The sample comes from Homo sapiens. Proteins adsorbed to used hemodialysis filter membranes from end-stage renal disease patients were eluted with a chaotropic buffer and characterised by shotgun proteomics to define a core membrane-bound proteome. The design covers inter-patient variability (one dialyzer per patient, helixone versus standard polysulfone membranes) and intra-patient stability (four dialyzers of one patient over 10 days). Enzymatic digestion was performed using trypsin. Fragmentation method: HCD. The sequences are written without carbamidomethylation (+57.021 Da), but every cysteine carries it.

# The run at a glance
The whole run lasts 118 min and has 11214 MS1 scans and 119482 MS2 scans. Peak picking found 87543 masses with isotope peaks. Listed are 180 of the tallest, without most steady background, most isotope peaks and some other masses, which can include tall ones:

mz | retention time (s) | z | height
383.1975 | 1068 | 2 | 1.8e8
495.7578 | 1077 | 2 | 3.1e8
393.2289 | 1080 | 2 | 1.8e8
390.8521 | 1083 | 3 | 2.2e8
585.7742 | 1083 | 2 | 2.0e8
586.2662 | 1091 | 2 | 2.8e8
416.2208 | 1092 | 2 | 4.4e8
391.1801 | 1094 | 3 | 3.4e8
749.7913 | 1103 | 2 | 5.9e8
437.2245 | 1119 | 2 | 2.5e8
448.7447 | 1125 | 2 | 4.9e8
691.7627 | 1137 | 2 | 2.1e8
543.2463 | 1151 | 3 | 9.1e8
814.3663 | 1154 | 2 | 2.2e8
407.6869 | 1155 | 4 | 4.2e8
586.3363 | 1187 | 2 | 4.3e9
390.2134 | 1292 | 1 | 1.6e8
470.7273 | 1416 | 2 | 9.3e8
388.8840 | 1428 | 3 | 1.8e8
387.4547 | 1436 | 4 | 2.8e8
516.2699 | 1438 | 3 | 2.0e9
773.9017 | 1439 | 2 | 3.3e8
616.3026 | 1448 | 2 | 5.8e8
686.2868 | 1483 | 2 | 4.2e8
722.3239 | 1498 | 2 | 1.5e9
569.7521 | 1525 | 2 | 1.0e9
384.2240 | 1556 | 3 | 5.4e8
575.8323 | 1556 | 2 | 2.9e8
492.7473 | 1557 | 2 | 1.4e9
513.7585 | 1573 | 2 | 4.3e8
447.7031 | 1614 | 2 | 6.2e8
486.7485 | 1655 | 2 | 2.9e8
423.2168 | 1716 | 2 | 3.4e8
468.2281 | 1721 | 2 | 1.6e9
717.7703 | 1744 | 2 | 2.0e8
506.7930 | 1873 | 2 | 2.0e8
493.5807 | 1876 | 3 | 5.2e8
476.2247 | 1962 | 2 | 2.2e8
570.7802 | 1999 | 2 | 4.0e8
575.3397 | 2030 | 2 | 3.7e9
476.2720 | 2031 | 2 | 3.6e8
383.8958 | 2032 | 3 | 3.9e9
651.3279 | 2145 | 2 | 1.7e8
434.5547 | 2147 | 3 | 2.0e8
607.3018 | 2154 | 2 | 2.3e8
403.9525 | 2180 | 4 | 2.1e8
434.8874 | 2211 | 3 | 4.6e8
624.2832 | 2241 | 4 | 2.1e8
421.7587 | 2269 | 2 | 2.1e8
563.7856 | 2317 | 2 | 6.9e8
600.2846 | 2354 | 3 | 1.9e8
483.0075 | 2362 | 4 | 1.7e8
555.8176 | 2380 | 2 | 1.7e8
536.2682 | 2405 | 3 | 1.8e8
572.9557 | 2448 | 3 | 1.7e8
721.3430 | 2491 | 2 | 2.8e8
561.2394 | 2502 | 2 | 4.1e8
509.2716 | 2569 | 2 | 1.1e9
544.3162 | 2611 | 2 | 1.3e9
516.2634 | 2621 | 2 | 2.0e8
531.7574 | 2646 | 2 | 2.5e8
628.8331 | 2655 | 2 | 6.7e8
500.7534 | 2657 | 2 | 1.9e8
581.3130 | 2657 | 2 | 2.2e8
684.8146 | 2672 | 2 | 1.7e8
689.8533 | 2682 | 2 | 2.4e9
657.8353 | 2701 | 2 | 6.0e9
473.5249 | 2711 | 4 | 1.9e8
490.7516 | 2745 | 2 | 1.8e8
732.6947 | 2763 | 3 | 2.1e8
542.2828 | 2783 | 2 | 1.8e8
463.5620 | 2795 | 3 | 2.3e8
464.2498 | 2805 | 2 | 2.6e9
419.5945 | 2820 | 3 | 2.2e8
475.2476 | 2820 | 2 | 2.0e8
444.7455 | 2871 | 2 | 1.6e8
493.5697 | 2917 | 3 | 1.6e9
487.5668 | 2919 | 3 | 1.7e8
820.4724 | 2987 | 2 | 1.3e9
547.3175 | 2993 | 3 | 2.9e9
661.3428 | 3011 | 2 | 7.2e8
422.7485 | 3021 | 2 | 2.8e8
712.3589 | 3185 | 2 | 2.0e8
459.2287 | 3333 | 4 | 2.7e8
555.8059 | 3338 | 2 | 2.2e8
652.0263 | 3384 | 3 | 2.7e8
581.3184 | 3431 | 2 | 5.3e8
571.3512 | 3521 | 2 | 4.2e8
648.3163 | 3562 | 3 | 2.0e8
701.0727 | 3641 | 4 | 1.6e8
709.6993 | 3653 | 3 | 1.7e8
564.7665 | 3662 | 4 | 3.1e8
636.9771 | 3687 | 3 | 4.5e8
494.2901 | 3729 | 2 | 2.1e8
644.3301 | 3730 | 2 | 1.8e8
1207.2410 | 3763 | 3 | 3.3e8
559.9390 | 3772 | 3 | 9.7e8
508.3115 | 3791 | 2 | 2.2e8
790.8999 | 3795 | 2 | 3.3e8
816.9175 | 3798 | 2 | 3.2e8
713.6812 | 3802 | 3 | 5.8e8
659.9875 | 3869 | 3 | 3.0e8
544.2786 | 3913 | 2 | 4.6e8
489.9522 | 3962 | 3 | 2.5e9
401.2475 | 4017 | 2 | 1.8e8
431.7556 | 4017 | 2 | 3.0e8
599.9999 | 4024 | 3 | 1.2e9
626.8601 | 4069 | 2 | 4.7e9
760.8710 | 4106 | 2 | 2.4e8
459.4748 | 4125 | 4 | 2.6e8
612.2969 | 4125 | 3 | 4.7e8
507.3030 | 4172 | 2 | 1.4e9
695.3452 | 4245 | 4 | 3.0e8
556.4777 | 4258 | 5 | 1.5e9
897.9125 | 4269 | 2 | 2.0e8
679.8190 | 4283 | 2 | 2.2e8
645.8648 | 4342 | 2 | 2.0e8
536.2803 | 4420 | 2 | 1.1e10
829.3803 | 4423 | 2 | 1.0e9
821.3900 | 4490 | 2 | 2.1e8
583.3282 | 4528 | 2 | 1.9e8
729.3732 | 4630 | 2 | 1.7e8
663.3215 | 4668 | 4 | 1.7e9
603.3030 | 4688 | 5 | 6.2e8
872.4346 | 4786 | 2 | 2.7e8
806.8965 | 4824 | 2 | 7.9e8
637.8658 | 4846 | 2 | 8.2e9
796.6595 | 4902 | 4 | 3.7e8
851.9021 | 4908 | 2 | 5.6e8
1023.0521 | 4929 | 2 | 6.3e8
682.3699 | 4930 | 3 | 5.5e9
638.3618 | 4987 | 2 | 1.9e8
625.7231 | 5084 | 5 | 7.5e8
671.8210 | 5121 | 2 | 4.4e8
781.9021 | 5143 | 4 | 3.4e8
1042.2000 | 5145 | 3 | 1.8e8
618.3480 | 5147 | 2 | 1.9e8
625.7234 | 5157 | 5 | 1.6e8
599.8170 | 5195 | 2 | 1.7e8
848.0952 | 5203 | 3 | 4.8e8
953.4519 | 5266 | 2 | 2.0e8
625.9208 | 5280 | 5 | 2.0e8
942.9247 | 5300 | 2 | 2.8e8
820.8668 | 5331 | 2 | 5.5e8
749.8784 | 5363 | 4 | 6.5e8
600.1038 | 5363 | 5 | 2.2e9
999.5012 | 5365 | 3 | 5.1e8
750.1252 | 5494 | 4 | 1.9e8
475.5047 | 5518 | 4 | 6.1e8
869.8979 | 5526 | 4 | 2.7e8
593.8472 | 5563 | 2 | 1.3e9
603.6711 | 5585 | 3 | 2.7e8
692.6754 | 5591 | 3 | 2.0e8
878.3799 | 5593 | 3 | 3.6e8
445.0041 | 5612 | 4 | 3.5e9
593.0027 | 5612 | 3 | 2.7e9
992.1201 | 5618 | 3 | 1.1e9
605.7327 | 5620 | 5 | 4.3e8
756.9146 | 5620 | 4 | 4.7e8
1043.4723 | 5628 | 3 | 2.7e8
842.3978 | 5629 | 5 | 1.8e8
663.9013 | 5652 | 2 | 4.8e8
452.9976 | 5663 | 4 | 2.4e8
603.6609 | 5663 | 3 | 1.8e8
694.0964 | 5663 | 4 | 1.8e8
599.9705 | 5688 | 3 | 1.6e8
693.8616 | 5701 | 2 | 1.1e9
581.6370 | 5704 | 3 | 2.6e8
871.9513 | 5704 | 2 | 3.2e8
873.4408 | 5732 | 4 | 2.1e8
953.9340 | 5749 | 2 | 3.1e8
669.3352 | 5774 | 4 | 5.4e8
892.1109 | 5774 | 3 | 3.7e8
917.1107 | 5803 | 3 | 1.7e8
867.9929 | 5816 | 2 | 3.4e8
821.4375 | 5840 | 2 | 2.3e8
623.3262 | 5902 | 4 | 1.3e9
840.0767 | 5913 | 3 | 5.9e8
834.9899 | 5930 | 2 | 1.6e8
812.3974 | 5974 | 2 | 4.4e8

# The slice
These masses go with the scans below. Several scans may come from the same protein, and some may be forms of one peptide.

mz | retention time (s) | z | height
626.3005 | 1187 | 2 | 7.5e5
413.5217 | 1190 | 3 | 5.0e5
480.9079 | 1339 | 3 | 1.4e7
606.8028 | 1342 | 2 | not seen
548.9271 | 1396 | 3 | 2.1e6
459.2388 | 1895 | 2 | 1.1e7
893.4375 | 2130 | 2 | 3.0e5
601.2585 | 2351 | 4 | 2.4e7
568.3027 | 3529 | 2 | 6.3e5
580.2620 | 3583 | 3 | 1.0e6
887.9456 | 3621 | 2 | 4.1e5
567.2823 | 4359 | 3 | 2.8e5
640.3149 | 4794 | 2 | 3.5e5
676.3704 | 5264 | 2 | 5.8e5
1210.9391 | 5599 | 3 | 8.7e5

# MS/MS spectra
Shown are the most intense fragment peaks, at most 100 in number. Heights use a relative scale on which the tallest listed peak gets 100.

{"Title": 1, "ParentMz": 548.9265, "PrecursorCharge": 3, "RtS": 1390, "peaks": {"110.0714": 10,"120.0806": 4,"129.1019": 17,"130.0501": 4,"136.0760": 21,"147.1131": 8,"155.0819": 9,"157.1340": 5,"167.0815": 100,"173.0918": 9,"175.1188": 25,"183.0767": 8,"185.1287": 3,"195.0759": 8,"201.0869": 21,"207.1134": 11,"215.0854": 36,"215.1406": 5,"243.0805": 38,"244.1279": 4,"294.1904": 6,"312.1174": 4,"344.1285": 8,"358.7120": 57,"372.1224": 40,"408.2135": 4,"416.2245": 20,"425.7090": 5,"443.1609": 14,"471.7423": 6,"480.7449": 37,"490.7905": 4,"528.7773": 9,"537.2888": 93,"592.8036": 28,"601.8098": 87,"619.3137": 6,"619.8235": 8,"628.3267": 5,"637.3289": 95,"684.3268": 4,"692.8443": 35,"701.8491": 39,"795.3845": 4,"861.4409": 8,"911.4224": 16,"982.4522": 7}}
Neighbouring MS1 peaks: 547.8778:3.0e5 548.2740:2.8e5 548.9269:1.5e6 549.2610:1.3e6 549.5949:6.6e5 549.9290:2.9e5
Sequence: (pyro)-EMEAELEDERKQR
Certainty: 75%
Source protein: Myosin-9 (MYH9, P35579), if the peptide is right
What each peak is:
ion	m/z
internal-EA-CO	173.0918
y1	175.1188
internal-EA-H2O	183.0767
internal-EA	201.0869
a2	215.0854
b2	243.0805
y4++	294.1904
a3	344.1285
y5++	358.7120
b3	372.1224
y6++	416.2245
b4	443.1609
y7-H2O++	471.7423
y7++	480.7449
y8-NH3++	528.7773
y8++	537.2888
y9-H2O++	592.8036
y9++	601.8098
y10-H2O++	628.3267
y10++	637.3289
y11-H2O++	692.8443
y11++	701.8491

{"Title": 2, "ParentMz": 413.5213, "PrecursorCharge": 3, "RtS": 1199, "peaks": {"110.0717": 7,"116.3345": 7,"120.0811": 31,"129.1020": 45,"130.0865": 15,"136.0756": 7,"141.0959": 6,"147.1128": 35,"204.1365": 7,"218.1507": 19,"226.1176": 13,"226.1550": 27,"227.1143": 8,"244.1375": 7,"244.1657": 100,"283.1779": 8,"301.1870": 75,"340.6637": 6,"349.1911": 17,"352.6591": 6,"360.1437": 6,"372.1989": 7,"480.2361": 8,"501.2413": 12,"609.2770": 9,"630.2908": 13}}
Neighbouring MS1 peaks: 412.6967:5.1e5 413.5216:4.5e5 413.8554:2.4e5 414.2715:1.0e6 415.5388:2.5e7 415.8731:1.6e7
Sequence: SRQEEEMMAK
Certainty: 99%
Source protein: Myosin-9 (MYH9, P35579)
What each peak is:
ion	m/z
y1-H2O	129.1020
y1-NH3	130.0865
y1	147.1128
y2	218.1507
b2-NH3	227.1143
b2	244.1375
y3	349.1911
b3	372.1989
y4	480.2361
b4	501.2413
y5	609.2770
b5	630.2908

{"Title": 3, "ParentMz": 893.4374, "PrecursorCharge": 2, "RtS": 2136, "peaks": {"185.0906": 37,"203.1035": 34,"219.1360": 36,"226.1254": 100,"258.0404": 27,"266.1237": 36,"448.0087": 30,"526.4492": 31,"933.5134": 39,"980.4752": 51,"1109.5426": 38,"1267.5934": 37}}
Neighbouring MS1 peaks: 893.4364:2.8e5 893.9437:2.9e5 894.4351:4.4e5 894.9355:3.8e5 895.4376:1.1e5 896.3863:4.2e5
Sequence: HQGTITVNEEGTQATTV
Certainty: 90%
Source protein: Heparin cofactor 2 (SERPIND1, P05546)
What each peak is:
ion	m/z
y2	219.1360
b2	266.1237
b9	980.4752
b10	1109.5426
b12	1267.5934

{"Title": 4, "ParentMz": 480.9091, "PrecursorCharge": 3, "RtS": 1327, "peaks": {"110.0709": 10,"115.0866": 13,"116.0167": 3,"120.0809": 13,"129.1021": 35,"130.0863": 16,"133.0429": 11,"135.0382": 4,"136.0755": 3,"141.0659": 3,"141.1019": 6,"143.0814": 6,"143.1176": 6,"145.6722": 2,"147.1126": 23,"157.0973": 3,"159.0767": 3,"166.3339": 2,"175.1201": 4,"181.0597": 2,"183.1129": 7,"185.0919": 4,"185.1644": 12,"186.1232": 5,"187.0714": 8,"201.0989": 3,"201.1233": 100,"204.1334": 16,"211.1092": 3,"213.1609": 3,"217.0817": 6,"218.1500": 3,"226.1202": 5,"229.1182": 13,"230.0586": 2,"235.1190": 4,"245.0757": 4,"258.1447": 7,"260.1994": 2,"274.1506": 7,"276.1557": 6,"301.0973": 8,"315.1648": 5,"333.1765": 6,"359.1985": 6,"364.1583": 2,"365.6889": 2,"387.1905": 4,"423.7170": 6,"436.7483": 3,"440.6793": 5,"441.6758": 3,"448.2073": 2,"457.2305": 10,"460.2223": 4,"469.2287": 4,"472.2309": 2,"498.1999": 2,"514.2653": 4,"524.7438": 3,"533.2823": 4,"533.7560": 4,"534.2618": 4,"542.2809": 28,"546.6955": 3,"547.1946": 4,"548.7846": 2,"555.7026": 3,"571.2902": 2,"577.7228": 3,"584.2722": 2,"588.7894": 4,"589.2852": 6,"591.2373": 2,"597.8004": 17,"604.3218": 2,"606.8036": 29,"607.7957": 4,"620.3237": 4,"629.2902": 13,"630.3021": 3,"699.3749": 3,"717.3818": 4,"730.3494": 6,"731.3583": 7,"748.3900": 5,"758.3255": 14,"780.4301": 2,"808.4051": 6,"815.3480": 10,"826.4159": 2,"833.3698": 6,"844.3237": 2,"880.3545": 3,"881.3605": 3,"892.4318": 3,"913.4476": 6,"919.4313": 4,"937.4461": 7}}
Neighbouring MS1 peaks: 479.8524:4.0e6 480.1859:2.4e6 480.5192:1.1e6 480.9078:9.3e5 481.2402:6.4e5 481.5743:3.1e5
Sequence: DLEGLSQRHEEK
Certainty: 99%
Source protein: Myosin-9 (MYH9, P35579)
What each peak is:
ion	m/z
immonium H	110.0709
y1-H2O	129.1021
y1-NH3	130.0863
y1	147.1126
internal-EG-CO	159.0767
internal-EG	187.0714
a2	201.1233
b2-H2O	211.1092
b2	229.1182
y2-H2O	258.1447
y2	276.1557
y3-H2O	387.1905
y7++	457.2305
y9++	542.2809
y10-H2O++	597.8004
y10++	606.8036
y6-H2O	808.4051
y6	826.4159
y7	913.4476

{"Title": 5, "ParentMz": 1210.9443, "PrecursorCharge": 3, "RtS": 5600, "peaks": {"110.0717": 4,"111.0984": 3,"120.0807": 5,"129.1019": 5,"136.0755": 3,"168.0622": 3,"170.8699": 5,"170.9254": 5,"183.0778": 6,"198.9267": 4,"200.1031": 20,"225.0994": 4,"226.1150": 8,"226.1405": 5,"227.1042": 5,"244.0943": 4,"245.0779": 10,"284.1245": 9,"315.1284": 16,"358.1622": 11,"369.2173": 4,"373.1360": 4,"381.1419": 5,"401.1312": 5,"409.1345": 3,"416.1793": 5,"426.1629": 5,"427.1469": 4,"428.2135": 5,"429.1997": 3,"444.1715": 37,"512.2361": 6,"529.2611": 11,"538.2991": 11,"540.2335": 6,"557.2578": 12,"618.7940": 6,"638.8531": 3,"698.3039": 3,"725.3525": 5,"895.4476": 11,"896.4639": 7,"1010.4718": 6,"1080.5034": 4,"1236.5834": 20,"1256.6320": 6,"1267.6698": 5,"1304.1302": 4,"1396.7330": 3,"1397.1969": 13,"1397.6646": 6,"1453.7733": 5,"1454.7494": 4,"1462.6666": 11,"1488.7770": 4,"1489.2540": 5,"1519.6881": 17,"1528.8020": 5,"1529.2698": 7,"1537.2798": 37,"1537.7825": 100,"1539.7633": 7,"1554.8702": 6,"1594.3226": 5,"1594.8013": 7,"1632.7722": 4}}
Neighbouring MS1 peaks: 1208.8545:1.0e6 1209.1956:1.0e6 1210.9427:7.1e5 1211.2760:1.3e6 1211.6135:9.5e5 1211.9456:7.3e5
Sequence: AQDEIPALSVSRPQ(deam)TGLSFLGPEPEDLEDLYSR
Certainty: 80%
Source protein: 26S proteasome regulatory subunit 6B (PSMC4, P43686), if the peptide is right
What each peak is:
ion	m/z
immonium F	120.0807
immonium Y	136.0755
b2-NH3	183.0778
b2	200.1031
internal-PQ(deam)	227.1042
internal-QD	244.0943
internal-DE	245.0779
internal-GPE	284.1245
b3	315.1284
internal-DEI	358.1622
internal-QDE	373.1360
a4	416.1793
b4-H2O	426.1629
b4-NH3	427.1469
b4	444.1715
a5	529.2611
y4	538.2991
b5-NH3	540.2335
b5	557.2578
y10++	618.7940
b7	725.3525
y7	895.4476
y8	1010.4718
y10	1236.5834
b12	1267.6698
y23++	1304.1302
y25++	1397.1969
y12	1462.6666
y27++	1489.2540
y13	1519.6881
y28-NH3++	1529.2698
y28++	1537.7825
y29++	1594.3226
b15	1594.8013
y14	1632.7722

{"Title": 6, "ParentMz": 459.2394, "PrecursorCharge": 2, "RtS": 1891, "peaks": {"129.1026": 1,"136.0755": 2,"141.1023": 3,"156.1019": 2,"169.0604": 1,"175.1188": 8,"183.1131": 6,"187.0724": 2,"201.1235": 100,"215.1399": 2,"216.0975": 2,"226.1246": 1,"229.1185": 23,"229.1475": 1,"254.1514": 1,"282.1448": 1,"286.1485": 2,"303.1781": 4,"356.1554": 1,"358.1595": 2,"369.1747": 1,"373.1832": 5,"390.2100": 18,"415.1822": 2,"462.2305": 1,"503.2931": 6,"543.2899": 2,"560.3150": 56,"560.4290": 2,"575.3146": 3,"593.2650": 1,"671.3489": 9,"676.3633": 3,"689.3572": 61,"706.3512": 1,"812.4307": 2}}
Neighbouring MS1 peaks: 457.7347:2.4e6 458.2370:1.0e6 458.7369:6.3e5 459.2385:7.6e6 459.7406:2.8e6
Against scan 4, the neutral mass is about 523.24 Da lighter. Recurring here: scan 4's b2. Shifted by that mass: scan 4's y6 to 303.1781 (y2 here), y7 to 390.2100 (y3 here).
Sequence: DLEGLSQR
Certainty: 99%
Source protein: Myosin-9 (MYH9, P35579)
What each peak is:
ion	m/z
internal-EG-H2O	169.0604
y1	175.1188
internal-EG	187.0724
a2	201.1235
internal-SQ	216.0975
b2	229.1185
y2-NH3	286.1485
y2	303.1781
b3	358.1595
y3-NH3	373.1832
y3	390.2100
b4	415.1822
y4	503.2931
y5-NH3	543.2899
y5	560.3150
y6-H2O	671.3489
y6	689.3572

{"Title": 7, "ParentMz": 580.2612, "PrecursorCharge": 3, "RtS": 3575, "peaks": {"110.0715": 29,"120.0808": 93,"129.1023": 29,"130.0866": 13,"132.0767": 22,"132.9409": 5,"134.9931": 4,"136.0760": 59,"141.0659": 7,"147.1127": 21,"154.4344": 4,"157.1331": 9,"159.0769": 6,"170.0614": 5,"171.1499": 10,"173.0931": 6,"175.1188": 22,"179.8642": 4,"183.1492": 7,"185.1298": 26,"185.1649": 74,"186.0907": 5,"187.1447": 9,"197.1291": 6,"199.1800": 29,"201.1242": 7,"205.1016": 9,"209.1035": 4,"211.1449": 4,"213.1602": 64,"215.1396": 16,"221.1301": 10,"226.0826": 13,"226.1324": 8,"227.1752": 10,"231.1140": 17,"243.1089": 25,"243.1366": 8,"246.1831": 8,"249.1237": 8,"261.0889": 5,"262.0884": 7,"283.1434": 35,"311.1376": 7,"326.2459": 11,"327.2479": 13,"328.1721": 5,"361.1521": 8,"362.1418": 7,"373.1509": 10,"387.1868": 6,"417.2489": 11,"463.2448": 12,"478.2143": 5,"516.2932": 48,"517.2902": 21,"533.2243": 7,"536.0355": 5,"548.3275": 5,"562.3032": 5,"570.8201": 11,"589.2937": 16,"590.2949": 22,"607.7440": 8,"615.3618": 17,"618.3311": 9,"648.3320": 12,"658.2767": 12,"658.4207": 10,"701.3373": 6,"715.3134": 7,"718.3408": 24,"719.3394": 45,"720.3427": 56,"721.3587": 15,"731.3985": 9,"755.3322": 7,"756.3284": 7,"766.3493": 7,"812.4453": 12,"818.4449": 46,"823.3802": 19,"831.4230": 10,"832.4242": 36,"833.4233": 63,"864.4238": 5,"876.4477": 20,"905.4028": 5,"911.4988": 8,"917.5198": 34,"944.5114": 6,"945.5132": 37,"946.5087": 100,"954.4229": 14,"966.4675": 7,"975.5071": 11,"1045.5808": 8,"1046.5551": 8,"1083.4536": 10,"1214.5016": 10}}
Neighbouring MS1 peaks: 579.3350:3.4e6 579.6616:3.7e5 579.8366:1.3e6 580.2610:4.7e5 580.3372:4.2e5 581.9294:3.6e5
Sequence: YFLTMEMGSTDCRK
Certainty: 99%
Source protein: Cystatin-M (CST6, Q15828)
What each peak is:
ion	m/z
immonium F	120.0808
y1-H2O	129.1023
y1-NH3	130.0866
immonium Y	136.0760
y1	147.1127
a2	283.1434
b2	311.1376
y3	463.2448
y9-H2O++	533.2243
y10++	607.7440
y11++	658.2767
y6	766.3493
y7	823.3802
y8	954.4229
y9	1083.4536
y10	1214.5016

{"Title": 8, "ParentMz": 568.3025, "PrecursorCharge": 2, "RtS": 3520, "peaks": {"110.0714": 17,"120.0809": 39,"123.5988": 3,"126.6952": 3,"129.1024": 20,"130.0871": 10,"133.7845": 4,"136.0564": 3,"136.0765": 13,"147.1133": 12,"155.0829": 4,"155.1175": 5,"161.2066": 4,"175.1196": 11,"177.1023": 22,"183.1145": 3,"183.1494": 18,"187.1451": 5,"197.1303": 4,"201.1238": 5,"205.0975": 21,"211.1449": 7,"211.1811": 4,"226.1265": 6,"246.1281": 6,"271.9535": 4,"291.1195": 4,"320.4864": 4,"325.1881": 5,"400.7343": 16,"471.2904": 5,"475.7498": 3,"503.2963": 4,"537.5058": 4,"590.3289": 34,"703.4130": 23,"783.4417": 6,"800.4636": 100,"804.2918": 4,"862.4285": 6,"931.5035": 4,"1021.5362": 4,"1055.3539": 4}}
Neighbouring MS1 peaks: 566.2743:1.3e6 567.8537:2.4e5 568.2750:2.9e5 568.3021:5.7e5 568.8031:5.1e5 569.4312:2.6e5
Sequence: GFMPLSTQVR
Certainty: 99%
Source protein: Heparin cofactor 2 (SERPIND1, P05546)
What each peak is:
ion	m/z
immonium F	120.0809
y1	175.1196
a2	177.1023
internal-LS-H2O	183.1145
internal-PL-CO	183.1494
internal-LS	201.1238
b2	205.0975
internal-PL	211.1449
y7++	400.7343
y4	503.2963
y5	590.3289
y6	703.4130
y7-NH3	783.4417
y7	800.4636
y8	931.5035

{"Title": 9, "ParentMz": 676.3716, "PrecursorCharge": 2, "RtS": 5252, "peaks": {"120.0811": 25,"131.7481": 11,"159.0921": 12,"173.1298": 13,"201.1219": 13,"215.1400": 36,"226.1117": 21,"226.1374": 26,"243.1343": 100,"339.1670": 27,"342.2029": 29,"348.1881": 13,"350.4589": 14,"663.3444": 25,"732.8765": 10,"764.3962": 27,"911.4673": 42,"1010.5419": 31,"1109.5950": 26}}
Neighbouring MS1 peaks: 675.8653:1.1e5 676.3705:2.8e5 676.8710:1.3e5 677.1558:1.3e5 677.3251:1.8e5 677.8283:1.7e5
Sequence: LEVVFTALMNSK
Certainty: 99%
Source protein: Cholesteryl ester transfer protein (CETP, P11597)
What each peak is:
ion	m/z
immonium F	120.0811
a2	215.1400
b2	243.1343
b3	342.2029
y3	348.1881
y6	663.3444
y7	764.3962
y8	911.4673
y9	1010.5419
y10	1109.5950

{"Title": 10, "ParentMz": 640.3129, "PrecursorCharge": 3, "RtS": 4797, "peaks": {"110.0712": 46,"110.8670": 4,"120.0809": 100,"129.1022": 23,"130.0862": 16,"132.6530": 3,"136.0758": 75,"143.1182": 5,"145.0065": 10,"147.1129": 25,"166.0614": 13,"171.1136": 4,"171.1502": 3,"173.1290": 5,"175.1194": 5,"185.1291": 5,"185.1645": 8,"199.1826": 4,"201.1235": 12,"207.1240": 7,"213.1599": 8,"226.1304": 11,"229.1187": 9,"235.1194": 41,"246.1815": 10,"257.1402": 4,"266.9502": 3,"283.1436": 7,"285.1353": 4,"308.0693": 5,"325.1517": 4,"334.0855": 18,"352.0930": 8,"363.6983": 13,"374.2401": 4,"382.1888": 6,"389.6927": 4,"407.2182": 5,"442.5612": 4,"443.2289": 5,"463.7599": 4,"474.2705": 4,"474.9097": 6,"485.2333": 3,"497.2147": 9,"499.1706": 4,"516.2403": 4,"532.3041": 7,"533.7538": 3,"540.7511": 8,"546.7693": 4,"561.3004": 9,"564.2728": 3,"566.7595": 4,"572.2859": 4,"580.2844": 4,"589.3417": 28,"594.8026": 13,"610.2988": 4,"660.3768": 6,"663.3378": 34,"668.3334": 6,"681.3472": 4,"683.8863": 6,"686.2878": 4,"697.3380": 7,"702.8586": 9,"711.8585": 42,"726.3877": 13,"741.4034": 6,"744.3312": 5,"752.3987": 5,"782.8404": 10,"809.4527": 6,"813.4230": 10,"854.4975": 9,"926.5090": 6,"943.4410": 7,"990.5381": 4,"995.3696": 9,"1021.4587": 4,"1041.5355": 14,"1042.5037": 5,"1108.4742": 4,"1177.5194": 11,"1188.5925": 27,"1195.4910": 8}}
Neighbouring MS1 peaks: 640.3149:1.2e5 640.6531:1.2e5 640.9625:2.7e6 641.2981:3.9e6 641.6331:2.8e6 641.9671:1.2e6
Sequence: not identified

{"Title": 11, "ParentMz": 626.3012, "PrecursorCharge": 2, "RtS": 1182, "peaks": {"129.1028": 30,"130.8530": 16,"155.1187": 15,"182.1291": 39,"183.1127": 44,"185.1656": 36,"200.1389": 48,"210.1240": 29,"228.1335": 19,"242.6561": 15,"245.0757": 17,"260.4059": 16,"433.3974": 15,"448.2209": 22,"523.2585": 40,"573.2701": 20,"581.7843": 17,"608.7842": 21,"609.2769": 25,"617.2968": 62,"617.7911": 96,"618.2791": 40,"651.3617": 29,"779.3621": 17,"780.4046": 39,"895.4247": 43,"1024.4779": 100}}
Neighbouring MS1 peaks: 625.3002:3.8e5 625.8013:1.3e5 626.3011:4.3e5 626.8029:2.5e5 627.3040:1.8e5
Sequence: QVEDEKNSFR
Certainty: 99%
Source protein: Myosin-9 (MYH9, P35579)
What each peak is:
ion	m/z
a2	200.1389
b2-H2O	210.1240
b2	228.1335
y7++	448.2209
y4	523.2585
prec-H2O++	617.2968
prec-NH3++	617.7911
y5	651.3617
y6	780.4046
y7	895.4247
y8	1024.4779

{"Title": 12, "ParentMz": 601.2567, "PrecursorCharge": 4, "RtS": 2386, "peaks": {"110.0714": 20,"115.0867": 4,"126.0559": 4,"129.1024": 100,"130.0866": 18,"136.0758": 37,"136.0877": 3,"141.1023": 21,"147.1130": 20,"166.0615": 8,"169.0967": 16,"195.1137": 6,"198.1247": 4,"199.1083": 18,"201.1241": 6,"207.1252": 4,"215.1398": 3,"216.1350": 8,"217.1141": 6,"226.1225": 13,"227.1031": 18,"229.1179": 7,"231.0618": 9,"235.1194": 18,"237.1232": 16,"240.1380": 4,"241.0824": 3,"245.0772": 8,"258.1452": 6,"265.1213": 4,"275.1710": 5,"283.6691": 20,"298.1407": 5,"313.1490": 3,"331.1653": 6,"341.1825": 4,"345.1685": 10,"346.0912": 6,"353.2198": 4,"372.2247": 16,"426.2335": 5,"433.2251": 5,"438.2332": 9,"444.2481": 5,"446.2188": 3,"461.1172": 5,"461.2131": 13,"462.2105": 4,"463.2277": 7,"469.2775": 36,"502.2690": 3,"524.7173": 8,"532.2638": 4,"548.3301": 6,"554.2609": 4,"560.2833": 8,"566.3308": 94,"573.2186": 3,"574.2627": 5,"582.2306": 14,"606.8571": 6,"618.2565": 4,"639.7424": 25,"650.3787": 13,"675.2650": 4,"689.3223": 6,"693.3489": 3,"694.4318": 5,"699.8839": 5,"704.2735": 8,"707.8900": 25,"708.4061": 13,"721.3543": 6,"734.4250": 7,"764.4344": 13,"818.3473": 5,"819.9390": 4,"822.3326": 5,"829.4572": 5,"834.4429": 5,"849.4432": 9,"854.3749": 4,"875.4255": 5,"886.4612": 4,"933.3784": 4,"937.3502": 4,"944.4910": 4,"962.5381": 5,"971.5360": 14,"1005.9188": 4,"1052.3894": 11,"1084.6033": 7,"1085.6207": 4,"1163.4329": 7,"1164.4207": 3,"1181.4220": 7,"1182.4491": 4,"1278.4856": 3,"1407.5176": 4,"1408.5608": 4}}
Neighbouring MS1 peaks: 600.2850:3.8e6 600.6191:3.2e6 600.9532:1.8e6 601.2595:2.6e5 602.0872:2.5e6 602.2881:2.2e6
Sequence: DLGSTEDGDGTDDFLTDKEDEK
Certainty: 60%
Source protein: Surfeit locus protein 2 (SURF2, Q15527), if the peptide is right
What each peak is:
ion	m/z
y1-H2O	129.1024
y1-NH3	130.0866
y1	147.1130
a2	201.1241
b2	229.1179
a3	258.1452
y9-NH3++	554.2609
b18-NH3++	933.3784
b12	1163.4329
b13	1278.4856
b14-H2O	1407.5176
Likely interfering peptide: APEPHVEEDDDDELDSKLNYKPPPQK, 5+, precursor 601.89. Ions: b2 169.0967, y2 275.1710, b3 298.1407, y3 372.2247, y4 469.2775, y5 566.3308, y8 971.5360

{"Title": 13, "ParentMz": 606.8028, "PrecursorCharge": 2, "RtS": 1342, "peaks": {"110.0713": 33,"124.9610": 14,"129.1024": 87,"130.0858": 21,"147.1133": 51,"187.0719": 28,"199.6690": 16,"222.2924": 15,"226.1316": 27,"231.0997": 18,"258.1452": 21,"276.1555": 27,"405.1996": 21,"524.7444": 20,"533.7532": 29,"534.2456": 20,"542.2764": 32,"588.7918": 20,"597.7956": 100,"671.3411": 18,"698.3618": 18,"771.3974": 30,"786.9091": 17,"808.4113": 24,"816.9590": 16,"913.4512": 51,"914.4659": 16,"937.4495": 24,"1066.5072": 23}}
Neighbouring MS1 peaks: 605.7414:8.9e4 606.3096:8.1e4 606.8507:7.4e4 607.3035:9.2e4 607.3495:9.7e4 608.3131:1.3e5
Against scan 4, this peptide measures about 228.11 Da lighter. Recurring here: scan 4's y1, y2, y7 and y9++.
Sequence: EGLSQRHEEK
Certainty: 99%
Source protein: Myosin-9 (MYH9, P35579)
What each peak is:
ion	m/z
immonium H	110.0713
y1-H2O	129.1024
y1-NH3	130.0858
y1	147.1133
b2	187.0719
y2-H2O	258.1452
y2	276.1555
y3	405.1996
b9-H2O++	524.7444
b9++	533.7532
y9++	542.2764
prec-H2O++	597.7956
b6	671.3411
y5	698.3618
b7	808.4113
y7	913.4512
b8	937.4495
b9	1066.5072

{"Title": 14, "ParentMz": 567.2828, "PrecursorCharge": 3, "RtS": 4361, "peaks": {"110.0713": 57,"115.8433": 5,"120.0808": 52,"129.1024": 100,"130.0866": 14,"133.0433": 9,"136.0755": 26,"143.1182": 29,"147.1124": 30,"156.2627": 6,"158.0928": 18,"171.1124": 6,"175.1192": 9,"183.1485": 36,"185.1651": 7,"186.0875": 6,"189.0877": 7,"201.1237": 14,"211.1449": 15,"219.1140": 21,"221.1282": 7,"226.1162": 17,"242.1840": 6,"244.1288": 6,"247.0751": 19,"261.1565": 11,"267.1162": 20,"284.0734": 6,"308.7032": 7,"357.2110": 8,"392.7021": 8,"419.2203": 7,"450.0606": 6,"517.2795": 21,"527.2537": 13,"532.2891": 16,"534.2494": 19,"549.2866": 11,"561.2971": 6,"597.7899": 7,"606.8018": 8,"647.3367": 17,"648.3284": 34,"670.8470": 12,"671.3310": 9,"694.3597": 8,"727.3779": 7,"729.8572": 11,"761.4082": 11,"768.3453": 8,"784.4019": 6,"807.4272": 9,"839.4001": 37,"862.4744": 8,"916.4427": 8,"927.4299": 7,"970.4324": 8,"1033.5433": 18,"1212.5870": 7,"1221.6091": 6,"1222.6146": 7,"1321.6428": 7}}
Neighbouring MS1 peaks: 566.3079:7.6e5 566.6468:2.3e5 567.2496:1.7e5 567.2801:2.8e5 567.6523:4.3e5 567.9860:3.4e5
Sequence: MDLKDLEAHIDSANK
Certainty: 99%
Source protein: Myosin-9 (MYH9, P35579)
What each peak is:
ion	m/z
immonium H	110.0713
y1-H2O	129.1024
y1-NH3	130.0866
y1	147.1124
y2-NH3	244.1288
b2	247.0751
y2	261.1565
internal-DLK	357.2110
y7++	392.7021
y4	419.2203
b9++	527.2537
y5	534.2494
y10++	549.2866
y11-H2O++	597.7899
y11++	606.8018
y6	647.3367
y12++	670.8470
y13++	727.3779
y7	784.4019
b8	916.4427
y11	1212.5870

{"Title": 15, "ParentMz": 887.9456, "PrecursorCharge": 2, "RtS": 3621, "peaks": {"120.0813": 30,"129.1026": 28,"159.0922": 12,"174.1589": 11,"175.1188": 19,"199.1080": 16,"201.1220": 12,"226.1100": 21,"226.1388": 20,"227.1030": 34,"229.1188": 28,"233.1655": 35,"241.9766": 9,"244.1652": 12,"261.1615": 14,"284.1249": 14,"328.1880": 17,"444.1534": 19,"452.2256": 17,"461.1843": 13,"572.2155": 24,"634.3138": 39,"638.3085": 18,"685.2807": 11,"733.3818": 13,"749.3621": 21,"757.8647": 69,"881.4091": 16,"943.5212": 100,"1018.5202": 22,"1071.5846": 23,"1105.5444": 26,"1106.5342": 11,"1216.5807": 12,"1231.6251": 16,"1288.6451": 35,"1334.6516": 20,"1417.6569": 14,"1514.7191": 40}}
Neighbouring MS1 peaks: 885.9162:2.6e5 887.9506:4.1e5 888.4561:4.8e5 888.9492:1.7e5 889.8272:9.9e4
Sequence: FLPEGCQPLVSSAVDR
Certainty: 99%
Source protein: Trem-like transcript 1 protein (TREML1, Q86YW5)
What each peak is:
ion	m/z
immonium F	120.0813
y1	175.1188
internal-PE-CO	199.1080
internal-PE	227.1030
a2	233.1655
b2	261.1615
internal-PEG	284.1249
internal-PEGC	444.1534
internal-PEGCQ	572.2155
y6	634.3138
y7	733.3818
y14-NH3++	749.3621
y14++	757.8647
y9	943.5212
y10	1071.5846
y11	1231.6251
y12	1288.6451
y13	1417.6569
y14	1514.7191

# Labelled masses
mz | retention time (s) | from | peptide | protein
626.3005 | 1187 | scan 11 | QVEDEKNSFR | MYH9
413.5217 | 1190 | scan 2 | SRQEEEMMAK | MYH9
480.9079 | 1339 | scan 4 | DLEGLSQRHEEK | MYH9
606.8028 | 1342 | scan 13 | EGLSQRHEEK | MYH9
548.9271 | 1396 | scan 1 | (pyro)-EMEAELEDERKQR (uncertain) | MYH9, if the peptide is right
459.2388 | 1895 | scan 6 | DLEGLSQR | MYH9
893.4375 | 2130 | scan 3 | HQGTITVNEEGTQATTV | SERPIND1
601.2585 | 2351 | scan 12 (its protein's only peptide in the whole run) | DLGSTEDGDGTDDFLTDKEDEK (uncertain) | SURF2, if the peptide is right (rests on one peptide)
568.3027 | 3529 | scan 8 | GFMPLSTQVR | SERPIND1
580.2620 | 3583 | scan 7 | YFLTMEMGSTDCRK | CST6
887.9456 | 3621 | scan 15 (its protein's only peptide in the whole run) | FLPEGCQPLVSSAVDR | TREML1 (rests on one peptide)
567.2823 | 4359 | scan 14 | MDLKDLEAHIDSANK | MYH9
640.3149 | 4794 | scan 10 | not assigned | -
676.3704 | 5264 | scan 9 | LEVVFTALMNSK | CETP
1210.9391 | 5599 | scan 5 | AQDEIPALSVSRPQ(deam)TGLSFLGPEPEDLEDLYSR (uncertain) | PSMC4, if the peptide is right

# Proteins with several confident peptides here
- Scans 2, 4, 6, 11, 13 and 14: 6 peptides of Myosin-9 (MYH9, P35579). These scans cover residues 841-850, 1333-1342, 1393-1404 and 1617-1631 of its 1960 residues. Scan 1 may belong here too.
- Scans 3 and 8: 2 peptides of Heparin cofactor 2 (SERPIND1, P05546). These scans cover residues 439-455 and 459-468 of its 499 residues.